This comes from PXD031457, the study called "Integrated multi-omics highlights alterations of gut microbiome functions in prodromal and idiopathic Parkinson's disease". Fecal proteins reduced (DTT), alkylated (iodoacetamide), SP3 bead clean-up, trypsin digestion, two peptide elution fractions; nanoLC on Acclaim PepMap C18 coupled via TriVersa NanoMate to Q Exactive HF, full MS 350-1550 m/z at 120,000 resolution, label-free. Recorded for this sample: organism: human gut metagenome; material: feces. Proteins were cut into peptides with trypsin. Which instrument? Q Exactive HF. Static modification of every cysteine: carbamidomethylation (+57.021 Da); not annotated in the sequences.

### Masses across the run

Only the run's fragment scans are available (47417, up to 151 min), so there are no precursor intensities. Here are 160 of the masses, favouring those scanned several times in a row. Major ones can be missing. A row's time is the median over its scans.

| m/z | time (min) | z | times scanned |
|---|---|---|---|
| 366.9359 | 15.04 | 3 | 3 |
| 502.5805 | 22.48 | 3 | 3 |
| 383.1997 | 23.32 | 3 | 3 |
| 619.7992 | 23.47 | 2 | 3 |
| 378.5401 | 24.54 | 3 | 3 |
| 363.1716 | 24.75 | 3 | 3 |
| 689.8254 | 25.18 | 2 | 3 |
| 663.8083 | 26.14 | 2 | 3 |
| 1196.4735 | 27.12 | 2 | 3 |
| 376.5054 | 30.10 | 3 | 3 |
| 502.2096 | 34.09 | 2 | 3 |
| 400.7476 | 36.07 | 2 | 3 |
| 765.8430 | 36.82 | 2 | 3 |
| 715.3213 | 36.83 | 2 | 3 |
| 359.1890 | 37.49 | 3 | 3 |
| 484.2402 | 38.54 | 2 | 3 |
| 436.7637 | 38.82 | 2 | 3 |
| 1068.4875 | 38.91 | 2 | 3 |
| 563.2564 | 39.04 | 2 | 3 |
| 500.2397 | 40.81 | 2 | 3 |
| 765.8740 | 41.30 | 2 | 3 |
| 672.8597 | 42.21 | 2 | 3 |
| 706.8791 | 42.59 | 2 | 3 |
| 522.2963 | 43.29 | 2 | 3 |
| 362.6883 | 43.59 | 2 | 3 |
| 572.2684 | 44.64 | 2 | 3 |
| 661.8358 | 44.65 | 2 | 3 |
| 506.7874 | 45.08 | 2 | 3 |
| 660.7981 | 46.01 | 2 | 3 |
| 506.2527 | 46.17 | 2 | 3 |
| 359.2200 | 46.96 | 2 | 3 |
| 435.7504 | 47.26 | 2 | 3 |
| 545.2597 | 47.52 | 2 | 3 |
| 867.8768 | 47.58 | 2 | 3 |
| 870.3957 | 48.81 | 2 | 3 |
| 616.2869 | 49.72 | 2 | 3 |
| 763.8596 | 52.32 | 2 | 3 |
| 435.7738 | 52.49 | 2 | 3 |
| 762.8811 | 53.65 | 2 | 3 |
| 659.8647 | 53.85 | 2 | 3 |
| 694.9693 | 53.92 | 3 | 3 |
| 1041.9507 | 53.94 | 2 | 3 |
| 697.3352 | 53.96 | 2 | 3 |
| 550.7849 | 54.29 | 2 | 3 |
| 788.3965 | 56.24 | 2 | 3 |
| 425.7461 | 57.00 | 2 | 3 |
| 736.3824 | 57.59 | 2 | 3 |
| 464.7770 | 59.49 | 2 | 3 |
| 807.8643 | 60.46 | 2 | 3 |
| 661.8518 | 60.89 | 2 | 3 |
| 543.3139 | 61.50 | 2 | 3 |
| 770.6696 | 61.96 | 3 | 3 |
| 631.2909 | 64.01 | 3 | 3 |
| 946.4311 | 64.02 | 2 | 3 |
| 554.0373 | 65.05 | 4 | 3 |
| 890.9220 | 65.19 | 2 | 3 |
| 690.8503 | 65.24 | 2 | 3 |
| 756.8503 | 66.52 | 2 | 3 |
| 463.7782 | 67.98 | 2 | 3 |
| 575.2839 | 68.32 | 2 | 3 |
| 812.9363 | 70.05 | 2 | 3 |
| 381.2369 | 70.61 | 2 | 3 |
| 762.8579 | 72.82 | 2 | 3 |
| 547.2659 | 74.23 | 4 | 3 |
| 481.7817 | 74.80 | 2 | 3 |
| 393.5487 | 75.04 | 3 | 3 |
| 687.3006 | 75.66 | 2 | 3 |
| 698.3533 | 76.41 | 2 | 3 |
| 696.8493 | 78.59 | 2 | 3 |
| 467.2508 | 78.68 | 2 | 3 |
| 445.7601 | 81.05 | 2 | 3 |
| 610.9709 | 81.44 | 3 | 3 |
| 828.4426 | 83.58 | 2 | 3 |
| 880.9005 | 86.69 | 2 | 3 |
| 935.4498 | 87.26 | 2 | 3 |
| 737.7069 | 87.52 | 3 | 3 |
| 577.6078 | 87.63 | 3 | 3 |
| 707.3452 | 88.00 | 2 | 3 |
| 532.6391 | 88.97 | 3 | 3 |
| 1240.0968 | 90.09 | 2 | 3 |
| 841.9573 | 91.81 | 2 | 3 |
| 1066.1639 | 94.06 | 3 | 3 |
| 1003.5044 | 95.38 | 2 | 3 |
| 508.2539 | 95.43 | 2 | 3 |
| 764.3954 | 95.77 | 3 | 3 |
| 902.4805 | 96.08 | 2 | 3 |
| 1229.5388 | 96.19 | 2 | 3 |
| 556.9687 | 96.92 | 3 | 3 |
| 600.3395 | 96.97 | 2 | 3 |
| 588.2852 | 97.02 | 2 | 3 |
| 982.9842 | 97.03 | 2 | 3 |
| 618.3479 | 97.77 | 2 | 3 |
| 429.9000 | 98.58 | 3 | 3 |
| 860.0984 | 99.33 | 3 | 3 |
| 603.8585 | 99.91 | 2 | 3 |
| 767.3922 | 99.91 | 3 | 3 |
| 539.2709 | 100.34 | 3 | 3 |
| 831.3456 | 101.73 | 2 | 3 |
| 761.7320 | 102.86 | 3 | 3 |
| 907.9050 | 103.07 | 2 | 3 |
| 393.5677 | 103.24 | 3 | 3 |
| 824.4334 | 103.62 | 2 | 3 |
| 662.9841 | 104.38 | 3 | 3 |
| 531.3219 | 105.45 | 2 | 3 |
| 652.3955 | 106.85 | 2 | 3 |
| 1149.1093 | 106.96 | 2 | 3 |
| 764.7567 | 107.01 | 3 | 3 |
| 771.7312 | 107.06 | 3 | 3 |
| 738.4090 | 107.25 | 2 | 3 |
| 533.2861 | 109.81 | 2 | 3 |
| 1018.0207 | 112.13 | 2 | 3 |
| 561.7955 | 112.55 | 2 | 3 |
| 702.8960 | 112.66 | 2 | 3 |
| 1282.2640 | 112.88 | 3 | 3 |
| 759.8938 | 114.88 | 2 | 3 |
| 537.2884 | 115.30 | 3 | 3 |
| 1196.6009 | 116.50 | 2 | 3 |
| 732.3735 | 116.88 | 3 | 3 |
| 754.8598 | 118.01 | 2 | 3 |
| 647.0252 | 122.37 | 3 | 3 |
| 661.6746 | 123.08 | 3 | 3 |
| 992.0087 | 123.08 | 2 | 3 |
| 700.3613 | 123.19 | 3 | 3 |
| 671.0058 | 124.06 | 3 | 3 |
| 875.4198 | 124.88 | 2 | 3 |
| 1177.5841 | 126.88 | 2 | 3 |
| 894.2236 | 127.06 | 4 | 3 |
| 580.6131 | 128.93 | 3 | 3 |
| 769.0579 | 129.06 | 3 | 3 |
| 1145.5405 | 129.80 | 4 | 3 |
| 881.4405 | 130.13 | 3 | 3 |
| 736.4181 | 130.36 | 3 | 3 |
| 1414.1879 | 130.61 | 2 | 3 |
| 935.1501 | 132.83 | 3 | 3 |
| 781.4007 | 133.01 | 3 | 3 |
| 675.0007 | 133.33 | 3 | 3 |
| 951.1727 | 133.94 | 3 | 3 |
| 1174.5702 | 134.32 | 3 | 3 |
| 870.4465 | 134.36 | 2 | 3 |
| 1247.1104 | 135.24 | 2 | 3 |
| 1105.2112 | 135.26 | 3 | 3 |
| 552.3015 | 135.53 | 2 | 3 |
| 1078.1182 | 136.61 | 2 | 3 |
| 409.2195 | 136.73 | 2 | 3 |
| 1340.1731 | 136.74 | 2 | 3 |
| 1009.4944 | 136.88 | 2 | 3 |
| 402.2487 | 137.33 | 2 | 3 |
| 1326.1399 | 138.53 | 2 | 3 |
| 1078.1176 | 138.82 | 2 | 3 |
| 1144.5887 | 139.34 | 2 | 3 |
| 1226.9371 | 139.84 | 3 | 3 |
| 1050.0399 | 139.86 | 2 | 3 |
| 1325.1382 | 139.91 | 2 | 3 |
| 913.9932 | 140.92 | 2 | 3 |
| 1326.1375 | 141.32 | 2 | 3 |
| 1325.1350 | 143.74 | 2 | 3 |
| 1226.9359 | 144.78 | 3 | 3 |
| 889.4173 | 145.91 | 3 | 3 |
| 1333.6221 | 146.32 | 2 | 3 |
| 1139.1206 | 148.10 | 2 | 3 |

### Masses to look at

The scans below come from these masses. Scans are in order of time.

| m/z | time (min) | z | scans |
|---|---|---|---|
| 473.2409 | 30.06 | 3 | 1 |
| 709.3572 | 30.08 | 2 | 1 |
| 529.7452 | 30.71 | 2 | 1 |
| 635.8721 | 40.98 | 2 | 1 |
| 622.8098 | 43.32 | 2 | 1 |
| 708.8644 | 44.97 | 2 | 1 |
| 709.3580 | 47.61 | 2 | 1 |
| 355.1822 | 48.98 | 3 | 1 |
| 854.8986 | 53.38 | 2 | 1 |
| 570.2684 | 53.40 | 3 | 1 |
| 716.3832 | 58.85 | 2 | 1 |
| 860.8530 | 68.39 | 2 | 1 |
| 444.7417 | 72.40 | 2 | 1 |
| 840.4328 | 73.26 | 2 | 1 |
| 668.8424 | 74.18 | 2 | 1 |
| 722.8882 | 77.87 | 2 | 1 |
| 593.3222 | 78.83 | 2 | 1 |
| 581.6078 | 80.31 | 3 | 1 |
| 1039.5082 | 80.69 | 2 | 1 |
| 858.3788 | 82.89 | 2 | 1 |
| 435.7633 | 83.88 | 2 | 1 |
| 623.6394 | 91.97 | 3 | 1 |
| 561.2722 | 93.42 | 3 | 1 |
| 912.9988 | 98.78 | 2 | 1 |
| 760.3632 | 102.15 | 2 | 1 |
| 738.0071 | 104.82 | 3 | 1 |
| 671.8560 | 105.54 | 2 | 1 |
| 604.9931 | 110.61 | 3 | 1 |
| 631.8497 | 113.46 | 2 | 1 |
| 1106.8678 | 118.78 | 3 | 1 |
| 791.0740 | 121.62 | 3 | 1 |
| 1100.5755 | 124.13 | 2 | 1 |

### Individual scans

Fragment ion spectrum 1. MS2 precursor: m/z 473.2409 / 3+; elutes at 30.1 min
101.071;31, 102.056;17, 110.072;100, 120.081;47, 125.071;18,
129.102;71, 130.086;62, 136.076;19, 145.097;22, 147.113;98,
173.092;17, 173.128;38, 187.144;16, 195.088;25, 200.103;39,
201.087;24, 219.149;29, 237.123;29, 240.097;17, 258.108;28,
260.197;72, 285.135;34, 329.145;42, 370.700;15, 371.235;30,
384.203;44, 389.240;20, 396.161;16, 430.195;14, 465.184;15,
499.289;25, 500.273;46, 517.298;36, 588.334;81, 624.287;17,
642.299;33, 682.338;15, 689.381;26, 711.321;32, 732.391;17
Candidates, best first:
1. VFHGGSGSTAQEIK (99%)
Marked peaks:
mz,ion
147.113,y1
260.197,y2
389.240,y3
517.298,y4
588.334,y5
689.381,y6
384.203,b3
642.299,b7
129.102,y1-H2O
130.086,y1-NH3
499.289,y4-H2O
500.273,y4-NH3
624.287,b7-H2O
711.321,b8-H2O
219.149,a2
145.097,internal TA-CO
173.092,internal TA
195.088,internal HG
200.103,internal AQ
240.097,internal QE-H2O
258.108,internal QE
285.135,internal FH
329.145,internal AQE
430.195,internal TAQE
101.071,Q immonium
102.056,E immonium
110.072,H immonium
120.081,F immonium

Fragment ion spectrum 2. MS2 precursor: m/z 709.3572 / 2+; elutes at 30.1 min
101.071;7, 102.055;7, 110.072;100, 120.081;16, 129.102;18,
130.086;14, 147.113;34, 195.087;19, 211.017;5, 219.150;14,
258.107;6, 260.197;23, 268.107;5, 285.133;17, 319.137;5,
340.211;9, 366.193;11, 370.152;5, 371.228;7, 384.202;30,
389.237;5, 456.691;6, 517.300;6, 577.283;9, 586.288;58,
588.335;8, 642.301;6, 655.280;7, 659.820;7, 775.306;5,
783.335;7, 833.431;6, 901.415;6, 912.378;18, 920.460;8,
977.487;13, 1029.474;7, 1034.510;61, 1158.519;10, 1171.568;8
The same neutral mass as scan 1, at another charge and at about the same time. Shared peaks include scan 1's b3, b7, y1, y2, y3, y4 and y5.
Candidates, best first:
1. VFHGGSGSTAQEIK (99%)
Marked peaks:
mz,ion
147.113,y1
260.197,y2
389.237,y3
517.300,y4
588.335,y5
833.431,y8
920.460,y9
977.487,y10
1034.510,y11
1171.568,y12
586.288,y12++
659.820,y13++
384.202,b3
642.301,b7
901.415,b10
1029.474,b11
1158.519,b12
129.102,y1-H2O
130.086,y1-NH3
371.228,y3-H2O
577.283,y12-H2O++
366.193,b3-H2O
219.150,a2
195.087,internal HG
258.107,internal QE
285.133,internal FH
101.071,Q immonium
102.055,E immonium
110.072,H immonium
120.081,F immonium

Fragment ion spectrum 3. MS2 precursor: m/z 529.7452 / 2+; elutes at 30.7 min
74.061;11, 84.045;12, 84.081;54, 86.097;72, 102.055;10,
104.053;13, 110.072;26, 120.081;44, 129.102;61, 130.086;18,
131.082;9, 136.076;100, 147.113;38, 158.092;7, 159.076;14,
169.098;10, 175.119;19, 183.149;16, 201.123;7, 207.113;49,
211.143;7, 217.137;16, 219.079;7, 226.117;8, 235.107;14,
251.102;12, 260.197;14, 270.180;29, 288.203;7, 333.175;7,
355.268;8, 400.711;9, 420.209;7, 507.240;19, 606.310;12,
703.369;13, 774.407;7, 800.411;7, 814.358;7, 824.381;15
Candidates, best first:
1. YASMVSSADK (99%)
Marked peaks:
mz,ion
147.113,y1
333.175,y3
420.209,y4
507.240,y5
606.310,y6
824.381,y8
235.107,b2
129.102,y1-H2O
130.086,y1-NH3
207.113,a2
84.081,K-NH3 immonium
104.053,M immonium
136.076,Y immonium

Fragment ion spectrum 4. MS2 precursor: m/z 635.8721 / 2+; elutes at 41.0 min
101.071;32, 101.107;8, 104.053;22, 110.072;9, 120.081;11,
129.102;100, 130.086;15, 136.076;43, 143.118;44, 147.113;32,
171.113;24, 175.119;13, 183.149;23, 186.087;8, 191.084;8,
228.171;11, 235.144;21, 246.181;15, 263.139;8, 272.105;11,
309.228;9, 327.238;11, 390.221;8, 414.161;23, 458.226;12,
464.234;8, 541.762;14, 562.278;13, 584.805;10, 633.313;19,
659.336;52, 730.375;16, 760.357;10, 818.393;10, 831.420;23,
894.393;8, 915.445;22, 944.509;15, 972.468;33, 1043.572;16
Candidates, best first:
1. KVVITAPGGSDVK (99%)
Marked peaks:
mz,ion
147.113,y1
246.181,y2
562.278,y6
659.336,y7
730.375,y8
831.420,y9
944.509,y10
1043.572,y11
228.171,b2
327.238,b3
129.102,y1-H2O
130.086,y1-NH3
309.228,b3-H2O
101.107,a1
414.161,internal PGGSD

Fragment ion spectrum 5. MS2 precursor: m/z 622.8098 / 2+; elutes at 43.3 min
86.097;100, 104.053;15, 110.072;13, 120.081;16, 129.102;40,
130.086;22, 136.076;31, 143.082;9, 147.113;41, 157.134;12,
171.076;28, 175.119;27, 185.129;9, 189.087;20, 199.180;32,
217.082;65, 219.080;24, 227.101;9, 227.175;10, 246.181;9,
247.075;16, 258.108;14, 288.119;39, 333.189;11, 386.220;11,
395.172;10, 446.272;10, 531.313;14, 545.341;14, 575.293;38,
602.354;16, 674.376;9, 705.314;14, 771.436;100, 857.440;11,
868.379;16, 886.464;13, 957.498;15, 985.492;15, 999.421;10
Candidates, best first:
1. TDAADPEVIASR (99%)
Marked peaks:
mz,ion
175.119,y1
333.189,y3
446.272,y4
545.341,y5
674.376,y6
771.436,y7
386.220,y7++
886.464,y8
957.498,y9
217.082,b2
288.119,b3
189.087,a2
143.082,internal AA
157.134,internal IA-CO
185.129,internal IA
227.101,internal PE
258.108,internal DAA
86.097,L/I immonium

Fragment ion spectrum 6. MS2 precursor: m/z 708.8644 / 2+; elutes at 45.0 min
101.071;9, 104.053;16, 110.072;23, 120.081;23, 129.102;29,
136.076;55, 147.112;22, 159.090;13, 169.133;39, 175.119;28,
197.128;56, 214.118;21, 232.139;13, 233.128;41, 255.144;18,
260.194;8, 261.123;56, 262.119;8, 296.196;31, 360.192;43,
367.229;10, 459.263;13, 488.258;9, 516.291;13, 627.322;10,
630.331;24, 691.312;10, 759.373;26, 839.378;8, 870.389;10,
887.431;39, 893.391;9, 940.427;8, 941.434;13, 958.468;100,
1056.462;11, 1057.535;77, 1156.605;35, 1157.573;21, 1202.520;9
Candidates, best first:
1. YPVVAQENGVQGR (99%)
Marked peaks:
mz,ion
175.119,y1
232.139,y2
516.291,y5
630.331,y6
759.373,y7
887.431,y8
1156.605,y11
261.123,b2
360.192,b3
459.263,b4
958.468,b9
1057.535,b10
941.434,b9-NH3
233.128,a2
169.133,internal PV-CO
197.128,internal PV
296.196,internal PVV
101.071,Q immonium
136.076,Y immonium

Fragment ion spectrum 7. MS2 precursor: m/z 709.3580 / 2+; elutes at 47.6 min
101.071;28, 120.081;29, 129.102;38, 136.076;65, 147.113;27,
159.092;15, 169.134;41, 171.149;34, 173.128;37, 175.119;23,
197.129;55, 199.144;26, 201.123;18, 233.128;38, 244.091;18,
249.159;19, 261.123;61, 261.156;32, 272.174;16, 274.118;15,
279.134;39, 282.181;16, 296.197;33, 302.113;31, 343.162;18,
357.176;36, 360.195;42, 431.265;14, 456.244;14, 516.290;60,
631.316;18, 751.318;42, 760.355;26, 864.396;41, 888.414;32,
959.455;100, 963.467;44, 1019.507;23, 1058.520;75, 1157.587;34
Against scan 6, the neutral mass is about 0.99 Da heavier. Shared peaks include scan 6's b2, b3, y1 and y5. Shifted by that mass: that scan's b9 to 959.455, b10 to 1058.520, y6 to 631.316, y7 to 760.355, y8 to 888.414.
Candidates, best first:
1. YPVVAQEN[+0.9840]GVQGR (98%)
Marked peaks:
mz,ion
175.119,y1
516.290,y5
631.316,y6
760.355,y7
888.414,y8
1157.587,y11
261.123,b2
360.195,b3
959.455,b9
1058.520,b10
233.128,a2
169.134,internal PV-CO
171.149,internal VV-CO
197.129,internal PV
199.144,internal VV
296.197,internal PVV
101.071,Q immonium
136.076,Y immonium

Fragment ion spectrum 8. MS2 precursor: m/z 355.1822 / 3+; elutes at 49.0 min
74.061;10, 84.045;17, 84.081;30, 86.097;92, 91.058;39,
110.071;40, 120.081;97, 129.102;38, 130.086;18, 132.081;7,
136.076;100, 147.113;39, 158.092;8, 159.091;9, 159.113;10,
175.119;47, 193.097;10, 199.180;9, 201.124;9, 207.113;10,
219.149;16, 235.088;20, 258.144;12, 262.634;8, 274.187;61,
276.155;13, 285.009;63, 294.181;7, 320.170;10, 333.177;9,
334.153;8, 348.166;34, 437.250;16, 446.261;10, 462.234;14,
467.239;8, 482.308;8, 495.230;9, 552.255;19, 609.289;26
Candidates, best first:
1. EVHFGGYVR (99%)
Marked peaks:
mz,ion
175.119,y1
274.187,y2
437.250,y3
276.155,y5++
158.092,y1-NH3
348.166,b3-H2O
495.230,b4-H2O
552.255,b5-H2O
609.289,b6-H2O
201.124,a2
84.045,E-H2O immonium
110.071,H immonium
120.081,F immonium
136.076,Y immonium

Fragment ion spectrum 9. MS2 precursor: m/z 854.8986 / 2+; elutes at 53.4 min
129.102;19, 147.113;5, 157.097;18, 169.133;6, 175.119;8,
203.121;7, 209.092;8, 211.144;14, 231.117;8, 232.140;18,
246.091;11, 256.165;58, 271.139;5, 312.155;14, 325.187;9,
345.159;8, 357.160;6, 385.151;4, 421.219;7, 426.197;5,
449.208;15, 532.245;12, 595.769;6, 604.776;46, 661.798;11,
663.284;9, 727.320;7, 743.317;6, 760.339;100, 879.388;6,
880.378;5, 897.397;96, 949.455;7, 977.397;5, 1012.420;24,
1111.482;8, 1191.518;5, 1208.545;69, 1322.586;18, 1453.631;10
Candidates, best first:
1. GVVMNPVDHPMGGGEGR (99%)
Marked peaks:
mz,ion
175.119,y1
232.140,y2
532.245,y6
663.284,y7
760.339,y8
897.397,y9
1012.420,y10
1208.545,y12
604.776,y12++
1322.586,y13
661.798,y13++
1453.631,y14
727.320,y14++
157.097,b2
256.165,b3
949.455,b9
743.317,y8-NH3
879.388,y9-H2O
880.378,y9-NH3
1191.518,y12-NH3
595.769,y12-H2O++
129.102,a2
203.121,internal VM-CO
231.117,internal VM
246.091,internal MN
312.155,internal PVD
345.159,internal VMN
426.197,internal NPVD

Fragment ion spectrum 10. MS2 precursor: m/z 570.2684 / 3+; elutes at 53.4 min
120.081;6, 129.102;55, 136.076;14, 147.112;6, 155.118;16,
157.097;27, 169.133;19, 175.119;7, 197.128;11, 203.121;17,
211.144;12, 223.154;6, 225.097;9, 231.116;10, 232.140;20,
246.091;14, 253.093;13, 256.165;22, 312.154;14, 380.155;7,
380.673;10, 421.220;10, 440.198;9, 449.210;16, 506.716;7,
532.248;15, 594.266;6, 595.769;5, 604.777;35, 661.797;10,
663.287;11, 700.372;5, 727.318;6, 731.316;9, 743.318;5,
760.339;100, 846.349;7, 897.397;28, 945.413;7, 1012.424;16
The same neutral mass as scan 9, at another charge and at about the same time. The peaks in common include that scan's y6, y7, y8, y9, y10, y12++, y13++ and y14++.
Candidates, best first:
1. GVVMNPVDHPMGGGEGR (99%)
Marked peaks:
mz,ion
175.119,y1
232.140,y2
532.248,y6
663.287,y7
760.339,y8
380.673,y8++
897.397,y9
1012.424,y10
506.716,y10++
604.777,y12++
661.797,y13++
727.318,y14++
157.097,b2
256.165,b3
743.318,y8-NH3
440.198,y9-H2O++
595.769,y12-H2O++
129.102,a2
169.133,internal PV-CO
197.128,internal PV
203.121,internal VM-CO
225.097,internal DH-CO
231.116,internal VM
246.091,internal MN
253.093,internal DH
312.154,internal PVD

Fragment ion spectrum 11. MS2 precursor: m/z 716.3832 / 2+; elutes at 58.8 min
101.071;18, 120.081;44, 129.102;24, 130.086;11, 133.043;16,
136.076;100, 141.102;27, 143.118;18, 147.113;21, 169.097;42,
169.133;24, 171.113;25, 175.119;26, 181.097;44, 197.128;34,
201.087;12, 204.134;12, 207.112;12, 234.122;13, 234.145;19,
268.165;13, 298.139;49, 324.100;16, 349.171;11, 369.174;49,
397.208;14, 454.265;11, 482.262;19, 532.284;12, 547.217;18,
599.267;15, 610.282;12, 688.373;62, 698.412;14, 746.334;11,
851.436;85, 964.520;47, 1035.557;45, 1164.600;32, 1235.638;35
Candidates, best first:
1. VPAEALYGVQTQR (99%)
Marked peaks:
mz,ion
175.119,y1
532.284,y4
688.373,y6
851.436,y7
964.520,y8
1035.557,y9
1164.600,y10
1235.638,y11
197.128,b2
268.165,b3
397.208,b4
169.133,a2
141.102,internal PA-CO
169.097,internal PA
201.087,internal AE
298.139,internal PAE
369.174,internal PAEA
482.262,internal PAEAL
101.071,Q immonium
136.076,Y immonium

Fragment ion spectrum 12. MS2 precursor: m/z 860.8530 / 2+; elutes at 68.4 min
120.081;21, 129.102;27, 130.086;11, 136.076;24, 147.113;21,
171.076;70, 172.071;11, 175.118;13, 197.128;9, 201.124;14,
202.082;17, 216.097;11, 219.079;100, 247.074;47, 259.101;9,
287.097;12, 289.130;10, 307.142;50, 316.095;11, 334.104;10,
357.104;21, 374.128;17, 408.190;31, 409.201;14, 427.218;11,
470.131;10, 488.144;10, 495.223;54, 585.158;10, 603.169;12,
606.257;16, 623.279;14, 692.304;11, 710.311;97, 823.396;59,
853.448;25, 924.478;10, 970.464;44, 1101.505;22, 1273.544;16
Candidates, best first:
1. DMSNGDMFLSQSTCK (99%)
Marked peaks:
mz,ion
147.113,y1
307.142,y2
408.190,y3
495.223,y4
623.279,y5
710.311,y6
823.396,y7
970.464,y8
1101.505,y9
1273.544,y11
247.074,b2
334.104,b3
129.102,y1-H2O
130.086,y1-NH3
289.130,y2-H2O
606.257,y5-NH3
692.304,y6-H2O
316.095,b3-H2O
488.144,b5-NH3
603.169,b6-NH3
219.079,a2
172.071,internal NG
201.124,internal LS
202.082,internal SN
216.097,internal SQ
259.101,internal SNG
287.097,internal NGD
374.128,internal SNGD
120.081,F immonium

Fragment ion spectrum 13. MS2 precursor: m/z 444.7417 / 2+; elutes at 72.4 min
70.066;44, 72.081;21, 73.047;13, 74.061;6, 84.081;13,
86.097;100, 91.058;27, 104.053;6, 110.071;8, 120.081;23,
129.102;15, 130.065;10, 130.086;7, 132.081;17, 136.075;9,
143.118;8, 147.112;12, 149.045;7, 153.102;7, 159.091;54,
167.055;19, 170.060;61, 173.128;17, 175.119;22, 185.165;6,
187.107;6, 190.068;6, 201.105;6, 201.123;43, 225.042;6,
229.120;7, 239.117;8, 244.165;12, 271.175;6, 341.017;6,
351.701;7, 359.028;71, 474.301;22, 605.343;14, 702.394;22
Candidates, best first:
1. WPMSVIR (95%)
Marked peaks:
mz,ion
175.119,y1
474.301,y4
605.343,y5
702.394,y6
351.701,y6++
271.175,y2-NH3
187.107,internal SV
70.066,P immonium
72.081,V immonium
86.097,L/I immonium
104.053,M immonium
159.091,W immonium

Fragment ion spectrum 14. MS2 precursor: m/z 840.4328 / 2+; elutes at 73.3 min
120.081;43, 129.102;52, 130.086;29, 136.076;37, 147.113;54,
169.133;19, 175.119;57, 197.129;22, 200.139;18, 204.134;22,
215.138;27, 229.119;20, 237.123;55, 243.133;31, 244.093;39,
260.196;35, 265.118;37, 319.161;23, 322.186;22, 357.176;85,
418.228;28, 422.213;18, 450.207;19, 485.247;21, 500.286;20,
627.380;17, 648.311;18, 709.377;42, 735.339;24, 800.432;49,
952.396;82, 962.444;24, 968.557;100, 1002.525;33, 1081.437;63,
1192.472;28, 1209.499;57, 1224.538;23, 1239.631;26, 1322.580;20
Candidates, best first:
1. FDPTNHPMLGGGPVIK (90%)
Marked peaks:
mz,ion
147.113,y1
260.196,y2
627.380,y7
968.557,y10
709.377,y14++
1224.538,b12
129.102,y1-H2O
130.086,y1-NH3
450.207,internal PTNH
120.081,F immonium

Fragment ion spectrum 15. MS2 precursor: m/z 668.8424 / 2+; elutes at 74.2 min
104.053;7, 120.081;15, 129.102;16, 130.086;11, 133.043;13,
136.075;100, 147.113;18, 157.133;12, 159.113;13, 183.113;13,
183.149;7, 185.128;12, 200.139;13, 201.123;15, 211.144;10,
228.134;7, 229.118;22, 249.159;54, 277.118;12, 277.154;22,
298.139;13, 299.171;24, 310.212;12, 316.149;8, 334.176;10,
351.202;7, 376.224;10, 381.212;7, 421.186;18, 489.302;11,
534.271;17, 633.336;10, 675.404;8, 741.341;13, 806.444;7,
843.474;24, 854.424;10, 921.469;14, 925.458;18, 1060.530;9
Candidates, best first:
1. YLGCPLVLCNK (99%)
Marked peaks:
mz,ion
147.113,y1
421.186,y3
534.271,y4
633.336,y5
843.474,y7
1060.530,y9
277.154,b2
334.176,b3
129.102,y1-H2O
130.086,y1-NH3
249.159,a2
183.149,internal PL-CO
211.144,internal PL
310.212,internal PLV
133.043,C(cam) immonium
136.075,Y immonium

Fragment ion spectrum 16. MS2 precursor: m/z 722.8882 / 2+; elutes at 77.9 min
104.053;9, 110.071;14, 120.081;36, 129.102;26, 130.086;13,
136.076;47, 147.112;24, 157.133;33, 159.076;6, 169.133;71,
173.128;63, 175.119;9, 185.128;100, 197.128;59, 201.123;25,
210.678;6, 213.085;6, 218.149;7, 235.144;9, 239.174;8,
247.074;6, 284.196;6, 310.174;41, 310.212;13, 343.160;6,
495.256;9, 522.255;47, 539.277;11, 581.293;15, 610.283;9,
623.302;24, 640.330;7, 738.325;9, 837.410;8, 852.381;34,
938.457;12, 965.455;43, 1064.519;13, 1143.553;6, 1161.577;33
Candidates, best first:
1. LAVPVINDTPDYK (99%)
Marked peaks:
mz,ion
147.112,y1
310.174,y2
522.255,y4
623.302,y5
738.325,y6
965.455,y8
1064.519,y9
1161.577,y10
581.293,y10++
185.128,b2
284.196,b3
129.102,y1-H2O
130.086,y1-NH3
157.133,a2
169.133,internal VP-CO
197.128,internal VP
213.085,internal PD
310.212,internal PVI
343.160,internal IND
539.277,internal PVIND
640.330,internal PVINDT
136.076,Y immonium

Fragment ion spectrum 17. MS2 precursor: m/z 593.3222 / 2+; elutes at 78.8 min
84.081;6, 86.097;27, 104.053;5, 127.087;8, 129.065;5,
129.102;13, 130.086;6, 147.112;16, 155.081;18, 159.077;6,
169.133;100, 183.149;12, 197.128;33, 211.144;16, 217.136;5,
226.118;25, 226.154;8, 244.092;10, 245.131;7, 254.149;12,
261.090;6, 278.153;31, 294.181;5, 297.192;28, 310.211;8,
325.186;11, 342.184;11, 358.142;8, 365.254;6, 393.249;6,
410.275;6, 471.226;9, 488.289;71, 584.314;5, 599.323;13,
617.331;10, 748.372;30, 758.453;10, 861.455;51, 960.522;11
Candidates, best first:
1. AGPVLMEPIMK (99%)
Marked peaks:
mz,ion
147.112,y1
278.153,y2
488.289,y4
617.331,y5
748.372,y6
861.455,y7
960.522,y8
129.065,b2
226.118,b3
325.186,b4
129.102,y1-H2O
130.086,y1-NH3
599.323,y5-H2O
297.192,a4
584.314,parent-H2O++
127.087,internal GP-CO
155.081,internal GP
169.133,internal PV-CO
183.149,internal PI-CO
197.128,internal PV
211.144,internal PI
217.136,internal LM-CO
245.131,internal LM
254.149,internal GPV
261.090,internal ME
310.211,internal PVL
342.184,internal PIM
358.142,internal MEP
471.226,internal LMEP
84.081,K-NH3 immonium
86.097,L/I immonium
104.053,M immonium

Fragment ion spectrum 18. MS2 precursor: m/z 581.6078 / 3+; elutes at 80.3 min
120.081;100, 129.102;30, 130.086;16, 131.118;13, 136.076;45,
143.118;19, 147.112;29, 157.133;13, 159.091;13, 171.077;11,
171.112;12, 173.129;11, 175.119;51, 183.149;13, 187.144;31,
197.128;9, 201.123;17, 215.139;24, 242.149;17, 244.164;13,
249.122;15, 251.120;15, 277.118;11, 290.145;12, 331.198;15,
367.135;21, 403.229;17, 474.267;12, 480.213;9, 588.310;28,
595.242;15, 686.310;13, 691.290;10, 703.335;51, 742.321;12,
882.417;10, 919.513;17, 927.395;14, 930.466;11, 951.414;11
Candidates, best first:
1. DNHIDFAGGIDNAIDR (99%)
Marked peaks:
mz,ion
175.119,y1
290.145,y2
403.229,y3
474.267,y4
588.310,y5
703.335,y6
930.466,y9
367.135,b3
480.213,b4
595.242,b5
742.321,b6
927.395,b9
686.310,y6-NH3
143.118,internal GI-CO
171.112,internal GI
120.081,F immonium

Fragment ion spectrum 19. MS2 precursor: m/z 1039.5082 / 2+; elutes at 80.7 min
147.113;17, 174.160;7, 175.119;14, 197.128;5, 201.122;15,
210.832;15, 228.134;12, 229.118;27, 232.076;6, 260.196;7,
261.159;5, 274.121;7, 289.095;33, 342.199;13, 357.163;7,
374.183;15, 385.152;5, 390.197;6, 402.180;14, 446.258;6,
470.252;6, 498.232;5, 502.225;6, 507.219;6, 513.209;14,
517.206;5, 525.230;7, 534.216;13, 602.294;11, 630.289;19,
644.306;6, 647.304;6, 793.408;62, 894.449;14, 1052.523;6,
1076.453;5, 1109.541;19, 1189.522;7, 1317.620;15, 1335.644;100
Candidates, best first:
1. VELCAGIPEGGTTPSYGEIK (99%)
Marked peaks:
mz,ion
147.113,y1
260.196,y2
446.258,y4
793.408,y7
894.449,y8
1052.523,y10
1109.541,y11
1335.644,y13
229.118,b2
342.199,b3
502.225,b4
630.289,b6
1317.620,y13-H2O
201.122,a2
602.294,a6
232.076,internal CA
274.121,internal LC
289.095,internal CAG
402.180,internal LCAG
534.216,internal PSYGE
647.304,internal PSYGEI

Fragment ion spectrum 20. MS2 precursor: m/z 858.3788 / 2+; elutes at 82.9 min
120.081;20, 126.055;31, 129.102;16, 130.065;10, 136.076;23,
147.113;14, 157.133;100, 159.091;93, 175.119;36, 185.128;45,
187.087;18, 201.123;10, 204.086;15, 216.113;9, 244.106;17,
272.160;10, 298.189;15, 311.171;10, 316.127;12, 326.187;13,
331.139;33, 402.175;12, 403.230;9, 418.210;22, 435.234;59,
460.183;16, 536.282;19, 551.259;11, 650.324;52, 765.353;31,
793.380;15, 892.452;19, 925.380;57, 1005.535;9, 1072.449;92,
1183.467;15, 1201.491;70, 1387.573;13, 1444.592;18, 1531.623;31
Candidates, best first:
1. AISGWEFCDNTPYR (99%)
Marked peaks:
mz,ion
175.119,y1
435.234,y3
536.282,y4
650.324,y5
765.353,y6
925.380,y7
1072.449,y8
1201.491,y9
1387.573,y10
1444.592,y11
1531.623,y12
185.128,b2
272.160,b3
418.210,y3-NH3
311.171,b4-H2O
157.133,a2
201.123,internal IS
216.113,internal GW-CO
244.106,internal GW
316.127,internal WE
331.139,internal SGW
460.183,internal SGWE
120.081,F immonium
136.076,Y immonium
159.091,W immonium

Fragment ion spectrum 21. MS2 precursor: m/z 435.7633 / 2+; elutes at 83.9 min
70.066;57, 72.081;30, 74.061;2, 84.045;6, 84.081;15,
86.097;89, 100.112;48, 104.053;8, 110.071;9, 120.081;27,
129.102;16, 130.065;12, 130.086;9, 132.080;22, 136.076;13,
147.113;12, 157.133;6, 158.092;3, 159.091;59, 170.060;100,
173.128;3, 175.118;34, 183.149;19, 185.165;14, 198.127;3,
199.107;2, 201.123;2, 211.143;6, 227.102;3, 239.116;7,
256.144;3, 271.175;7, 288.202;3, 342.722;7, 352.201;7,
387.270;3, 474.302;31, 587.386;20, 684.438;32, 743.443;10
Candidates, best first:
1. WPLSVLR (99%)
Marked peaks:
mz,ion
175.118,y1
288.202,y2
387.270,y3
474.302,y4
587.386,y5
684.438,y6
342.722,y6++
158.092,y1-NH3
271.175,y2-NH3
256.144,a2
173.128,internal LS-CO
183.149,internal PL-CO
201.123,internal LS
211.143,internal PL
70.066,P immonium
72.081,V immonium
86.097,L/I immonium
159.091,W immonium

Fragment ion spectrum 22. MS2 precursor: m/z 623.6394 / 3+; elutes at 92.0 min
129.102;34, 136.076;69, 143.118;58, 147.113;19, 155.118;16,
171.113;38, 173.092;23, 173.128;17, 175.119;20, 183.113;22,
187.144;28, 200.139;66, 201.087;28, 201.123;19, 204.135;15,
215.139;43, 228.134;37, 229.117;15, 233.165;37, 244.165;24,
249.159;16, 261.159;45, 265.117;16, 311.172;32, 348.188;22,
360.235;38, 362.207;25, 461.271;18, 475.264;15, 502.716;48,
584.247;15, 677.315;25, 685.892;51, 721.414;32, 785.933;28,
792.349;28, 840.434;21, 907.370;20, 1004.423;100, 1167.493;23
Candidates, best first:
1. NLTLFLYPDDSDDKGR (99%)
Marked peaks:
mz,ion
175.119,y1
360.235,y3
475.264,y4
677.315,y6
792.349,y7
907.370,y8
1004.423,y9
502.716,y9++
1167.493,y10
584.247,y10++
228.134,b2
311.172,b3-H2O
200.139,a2
187.144,internal LT-CO
215.139,internal LT
233.165,internal LF-CO
261.159,internal LF
362.207,internal TLF
136.076,Y immonium

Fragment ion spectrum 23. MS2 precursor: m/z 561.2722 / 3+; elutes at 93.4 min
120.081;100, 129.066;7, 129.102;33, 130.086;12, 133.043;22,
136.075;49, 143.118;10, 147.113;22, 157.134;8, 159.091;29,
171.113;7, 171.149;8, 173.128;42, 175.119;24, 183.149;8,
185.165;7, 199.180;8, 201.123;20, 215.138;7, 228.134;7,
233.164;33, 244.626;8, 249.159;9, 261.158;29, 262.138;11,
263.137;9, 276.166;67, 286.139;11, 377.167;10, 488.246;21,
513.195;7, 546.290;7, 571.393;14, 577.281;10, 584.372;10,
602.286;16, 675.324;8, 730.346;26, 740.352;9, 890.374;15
Candidates, best first:
1. LFVVDAFCGANPDTR (99%)
Marked peaks:
mz,ion
175.119,y1
276.166,y2
488.246,y4
244.626,y4++
602.286,y5
730.346,y7
890.374,y8
261.158,b2
233.164,a2
129.066,internal GA
286.139,internal VDA
120.081,F immonium
133.043,C(cam) immonium

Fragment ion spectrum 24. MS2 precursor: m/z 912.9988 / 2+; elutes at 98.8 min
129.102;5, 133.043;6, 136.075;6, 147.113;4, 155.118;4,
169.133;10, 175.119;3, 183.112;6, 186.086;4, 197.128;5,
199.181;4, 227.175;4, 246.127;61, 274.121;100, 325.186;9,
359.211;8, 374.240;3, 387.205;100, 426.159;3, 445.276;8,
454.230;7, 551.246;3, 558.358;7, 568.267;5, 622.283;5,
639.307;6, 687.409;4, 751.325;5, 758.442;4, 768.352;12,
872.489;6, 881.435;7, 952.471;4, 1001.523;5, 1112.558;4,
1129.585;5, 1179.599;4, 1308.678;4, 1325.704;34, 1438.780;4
Candidates, best first:
1. CLLLPVQENAEIANIK (99%)
Marked peaks:
mz,ion
147.113,y1
374.240,y3
445.276,y4
558.358,y5
687.409,y6
758.442,y7
872.489,y8
1001.523,y9
1129.585,y10
1325.704,y12
1438.780,y13
274.121,b2
387.205,b3
129.102,y1-H2O
1112.558,y10-NH3
1308.678,y12-NH3
133.043,a1
246.127,a2
359.211,a3
169.133,internal PV-CO
186.086,internal NA
197.128,internal PV
199.181,internal LL-CO
227.175,internal LL
325.186,internal PVQ
454.230,internal PVQE
568.267,internal PVQEN
639.307,internal PVQENA

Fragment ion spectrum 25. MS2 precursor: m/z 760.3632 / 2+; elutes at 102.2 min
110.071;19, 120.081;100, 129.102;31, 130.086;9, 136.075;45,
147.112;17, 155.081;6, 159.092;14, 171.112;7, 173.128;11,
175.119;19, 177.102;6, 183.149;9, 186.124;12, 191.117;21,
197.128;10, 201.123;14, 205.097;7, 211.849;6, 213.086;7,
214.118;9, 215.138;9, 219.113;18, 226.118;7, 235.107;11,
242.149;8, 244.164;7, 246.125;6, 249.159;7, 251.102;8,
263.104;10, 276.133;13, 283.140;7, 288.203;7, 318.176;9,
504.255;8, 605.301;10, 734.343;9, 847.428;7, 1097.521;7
Candidates, best first:
1. FAGFSYIETWGNK (99%)
Marked peaks:
mz,ion
147.112,y1
318.176,y3
504.255,y4
605.301,y5
734.343,y6
847.428,y7
1097.521,y9
219.113,b2
276.133,b3
129.102,y1-H2O
130.086,y1-NH3
191.117,a2
177.102,internal GF-CO
205.097,internal GF
235.107,internal FS
251.102,internal SY
120.081,F immonium
136.075,Y immonium
159.092,W immonium

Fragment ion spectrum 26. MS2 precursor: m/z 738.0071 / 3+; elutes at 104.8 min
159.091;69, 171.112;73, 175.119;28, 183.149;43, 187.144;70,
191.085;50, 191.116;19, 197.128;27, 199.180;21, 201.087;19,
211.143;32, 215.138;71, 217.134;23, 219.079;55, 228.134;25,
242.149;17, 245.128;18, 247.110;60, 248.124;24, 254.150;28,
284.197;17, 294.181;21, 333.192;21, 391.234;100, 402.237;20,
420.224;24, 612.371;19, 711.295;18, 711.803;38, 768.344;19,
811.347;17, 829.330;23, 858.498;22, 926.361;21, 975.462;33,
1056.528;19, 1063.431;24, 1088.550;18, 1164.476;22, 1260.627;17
Candidates, best first:
1. GILTGLGTDGYTHDMMESWK (99%)
Marked peaks:
mz,ion
333.192,y2
420.224,y3
811.347,y6
1063.431,y8
1164.476,y9
829.330,y14++
171.112,b2
284.197,b3
612.371,b7
228.134,internal GLG
159.091,W immonium

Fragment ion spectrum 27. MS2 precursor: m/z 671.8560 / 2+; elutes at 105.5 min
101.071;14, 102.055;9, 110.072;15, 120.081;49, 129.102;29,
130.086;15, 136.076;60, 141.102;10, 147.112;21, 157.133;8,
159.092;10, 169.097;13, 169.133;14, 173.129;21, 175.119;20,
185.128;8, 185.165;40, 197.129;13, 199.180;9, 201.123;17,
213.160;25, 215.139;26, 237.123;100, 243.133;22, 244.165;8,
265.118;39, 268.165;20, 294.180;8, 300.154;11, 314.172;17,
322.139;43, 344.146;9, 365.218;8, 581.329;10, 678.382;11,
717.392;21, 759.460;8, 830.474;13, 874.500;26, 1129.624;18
Candidates, best first:
1. TYGFPVAIEAFK (99%)
Marked peaks:
mz,ion
147.112,y1
294.180,y2
365.218,y3
678.382,y6
874.500,y8
265.118,b2
322.139,b3
129.102,y1-H2O
130.086,y1-NH3
237.123,a2
157.133,internal AI-CO
169.133,internal PV-CO
185.128,internal AI
197.129,internal PV
215.139,internal IE-CO
243.133,internal IE
268.165,internal PVA
314.172,internal AIE
581.329,internal PVAIEA
102.055,E immonium
120.081,F immonium
136.076,Y immonium

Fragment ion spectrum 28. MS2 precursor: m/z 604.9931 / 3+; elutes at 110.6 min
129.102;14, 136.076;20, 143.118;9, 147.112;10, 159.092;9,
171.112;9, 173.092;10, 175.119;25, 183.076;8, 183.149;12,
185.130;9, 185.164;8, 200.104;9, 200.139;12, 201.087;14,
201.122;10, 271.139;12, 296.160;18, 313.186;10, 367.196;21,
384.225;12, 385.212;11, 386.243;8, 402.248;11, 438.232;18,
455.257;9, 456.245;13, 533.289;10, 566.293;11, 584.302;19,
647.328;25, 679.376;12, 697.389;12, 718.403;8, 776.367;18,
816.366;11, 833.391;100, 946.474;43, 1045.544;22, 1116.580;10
Candidates, best first:
1. EALAAQIAVIGENMNIR (99%)
Marked peaks:
mz,ion
175.119,y1
402.248,y3
533.289,y4
647.328,y5
776.367,y6
833.391,y7
946.474,y8
1045.544,y9
1116.580,y10
201.087,b2
385.212,b4
456.245,b5
584.302,b6
697.389,b7
816.366,y7-NH3
183.076,b2-H2O
296.160,b3-H2O
367.196,b4-H2O
438.232,b5-H2O
566.293,b6-H2O
173.092,a2
143.118,internal AV-CO
171.112,internal AV
185.130,internal AL
200.104,internal AQ
271.139,internal AAQ
313.186,internal AQI
384.225,internal LAAQ

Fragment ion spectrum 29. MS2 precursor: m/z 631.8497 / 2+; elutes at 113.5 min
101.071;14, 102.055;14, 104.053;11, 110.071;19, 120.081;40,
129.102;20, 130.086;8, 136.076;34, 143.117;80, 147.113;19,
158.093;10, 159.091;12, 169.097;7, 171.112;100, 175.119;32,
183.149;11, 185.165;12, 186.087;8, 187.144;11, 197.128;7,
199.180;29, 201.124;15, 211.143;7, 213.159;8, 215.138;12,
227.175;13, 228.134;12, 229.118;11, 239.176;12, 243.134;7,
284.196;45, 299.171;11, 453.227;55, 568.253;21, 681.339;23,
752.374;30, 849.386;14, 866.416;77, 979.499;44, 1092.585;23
Candidates, best first:
1. AVLLNALDFMR (99%)
Marked peaks:
mz,ion
175.119,y1
453.227,y3
568.253,y4
681.339,y5
752.374,y6
866.416,y7
979.499,y8
1092.585,y9
171.112,b2
284.196,b3
158.093,y1-NH3
849.386,y7-NH3
143.117,a2
185.165,internal VL-CO
186.087,internal NA
199.180,internal LL-CO
201.124,internal LD-CO
213.159,internal VL
227.175,internal LL
228.134,internal LN
229.118,internal LD
299.171,internal LNA
104.053,M immonium
120.081,F immonium

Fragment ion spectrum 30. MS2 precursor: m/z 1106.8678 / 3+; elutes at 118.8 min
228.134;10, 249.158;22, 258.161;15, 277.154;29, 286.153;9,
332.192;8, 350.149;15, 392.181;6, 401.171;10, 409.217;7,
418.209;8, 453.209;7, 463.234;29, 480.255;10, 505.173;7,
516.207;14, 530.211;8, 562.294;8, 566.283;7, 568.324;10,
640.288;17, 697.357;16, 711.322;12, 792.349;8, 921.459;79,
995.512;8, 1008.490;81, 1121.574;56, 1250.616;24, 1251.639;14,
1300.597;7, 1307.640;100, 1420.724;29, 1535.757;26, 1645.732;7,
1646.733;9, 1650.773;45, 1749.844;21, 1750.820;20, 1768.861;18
Candidates, best first:
1. GLGVDYLIEGGQTMNPSTEDMLNAIEHVNAK as its M+2 isotope (55%)
2. other (45%)
Marked peaks:
mz,ion
332.192,y3
568.324,y5
697.357,y6
995.512,y9
1768.861,y16
228.134,b3
1750.820,y16-H2O

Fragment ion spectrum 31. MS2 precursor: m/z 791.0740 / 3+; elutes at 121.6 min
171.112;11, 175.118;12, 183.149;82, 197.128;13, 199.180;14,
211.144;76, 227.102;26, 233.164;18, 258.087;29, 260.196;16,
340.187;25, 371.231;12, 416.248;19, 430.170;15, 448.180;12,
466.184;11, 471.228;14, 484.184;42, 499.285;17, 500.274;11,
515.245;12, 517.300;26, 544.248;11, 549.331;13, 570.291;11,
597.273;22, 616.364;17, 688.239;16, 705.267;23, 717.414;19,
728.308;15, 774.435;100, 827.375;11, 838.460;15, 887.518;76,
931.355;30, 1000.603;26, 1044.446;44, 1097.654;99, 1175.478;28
Candidates, best first:
1. EGFNPCPEIMVPLIGTVQELK (99%)
Marked peaks:
mz,ion
260.196,y2
517.300,y4
616.364,y5
717.414,y6
774.435,y7
887.518,y8
1000.603,y9
1097.654,y10
549.331,y10++
448.180,b4
705.267,b6
931.355,b8
1044.446,b9
1175.478,b10
371.231,y3-H2O
499.285,y4-H2O
500.274,y4-NH3
430.170,b4-H2O
688.239,b6-NH3
171.112,internal IG
183.149,internal PL-CO
197.128,internal VP
211.144,internal PL
227.102,internal PE
340.187,internal PEI
471.228,internal PEIM
484.184,internal PCPE
570.291,internal PEIMV
597.273,internal PCPEI
728.308,internal PCPEIM

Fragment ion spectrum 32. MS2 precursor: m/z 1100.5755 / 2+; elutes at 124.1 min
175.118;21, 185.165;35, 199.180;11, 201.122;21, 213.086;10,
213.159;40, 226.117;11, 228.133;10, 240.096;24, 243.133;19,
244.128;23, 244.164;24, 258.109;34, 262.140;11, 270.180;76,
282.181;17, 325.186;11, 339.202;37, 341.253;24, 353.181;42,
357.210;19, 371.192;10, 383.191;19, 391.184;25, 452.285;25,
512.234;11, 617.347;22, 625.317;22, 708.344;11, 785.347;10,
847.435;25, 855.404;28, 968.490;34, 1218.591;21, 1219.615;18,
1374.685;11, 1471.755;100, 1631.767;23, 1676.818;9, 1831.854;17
Candidates, best first:
1. VLGVSLCPGVEEITELIEDK (95%)
Marked peaks:
mz,ion
262.140,y2
391.184,y3
617.347,y5
847.435,y7
1218.591,y10
1374.685,y12
1471.755,y13
1631.767,y14
213.159,b2
270.180,b3
244.128,y2-H2O
185.165,a2
201.122,internal SL
243.133,internal EI
357.210,internal LGVS
383.191,internal PGVE
512.234,internal PGVEE
625.317,internal PGVEEI

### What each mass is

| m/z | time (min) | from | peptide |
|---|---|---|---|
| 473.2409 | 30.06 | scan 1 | VFHGGSGSTAQEIK |
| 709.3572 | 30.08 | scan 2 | VFHGGSGSTAQEIK |
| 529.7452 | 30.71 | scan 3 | YASMVSSADK |
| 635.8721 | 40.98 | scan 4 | KVVITAPGGSDVK |
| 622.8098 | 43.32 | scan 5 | TDAADPEVIASR |
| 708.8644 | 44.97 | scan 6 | YPVVAQENGVQGR |
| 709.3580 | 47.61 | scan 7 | YPVVAQEN[+0.9840]GVQGR |
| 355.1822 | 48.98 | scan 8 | EVHFGGYVR |
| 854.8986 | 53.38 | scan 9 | GVVMNPVDHPMGGGEGR |
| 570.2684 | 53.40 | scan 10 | GVVMNPVDHPMGGGEGR |
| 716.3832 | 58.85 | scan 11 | VPAEALYGVQTQR |
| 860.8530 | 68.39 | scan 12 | DMSNGDMFLSQSTCK |
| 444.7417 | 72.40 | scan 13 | WPMSVIR |
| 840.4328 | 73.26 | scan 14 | FDPTNHPMLGGGPVIK |
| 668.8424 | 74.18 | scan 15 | YLGCPLVLCNK |
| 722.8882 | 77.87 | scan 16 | LAVPVINDTPDYK |
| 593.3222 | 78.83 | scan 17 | AGPVLMEPIMK |
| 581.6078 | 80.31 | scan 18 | DNHIDFAGGIDNAIDR |
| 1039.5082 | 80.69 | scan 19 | VELCAGIPEGGTTPSYGEIK |
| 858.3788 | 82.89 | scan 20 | AISGWEFCDNTPYR |
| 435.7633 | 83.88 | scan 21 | WPLSVLR |
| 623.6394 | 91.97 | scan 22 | NLTLFLYPDDSDDKGR |
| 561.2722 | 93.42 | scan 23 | LFVVDAFCGANPDTR |
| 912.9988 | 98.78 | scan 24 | CLLLPVQENAEIANIK |
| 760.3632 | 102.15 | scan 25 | FAGFSYIETWGNK |
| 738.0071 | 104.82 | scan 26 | GILTGLGTDGYTHDMMESWK |
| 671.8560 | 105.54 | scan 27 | TYGFPVAIEAFK |
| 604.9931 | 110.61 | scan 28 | EALAAQIAVIGENMNIR |
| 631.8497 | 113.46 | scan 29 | AVLLNALDFMR |
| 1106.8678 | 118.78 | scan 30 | GLGVDYLIEGGQTMNPSTEDMLNAIEHVNAK as its M+2 isotope (uncertain) |
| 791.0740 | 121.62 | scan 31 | EGFNPCPEIMVPLIGTVQELK |
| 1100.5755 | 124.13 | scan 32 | VLGVSLCPGVEEITELIEDK |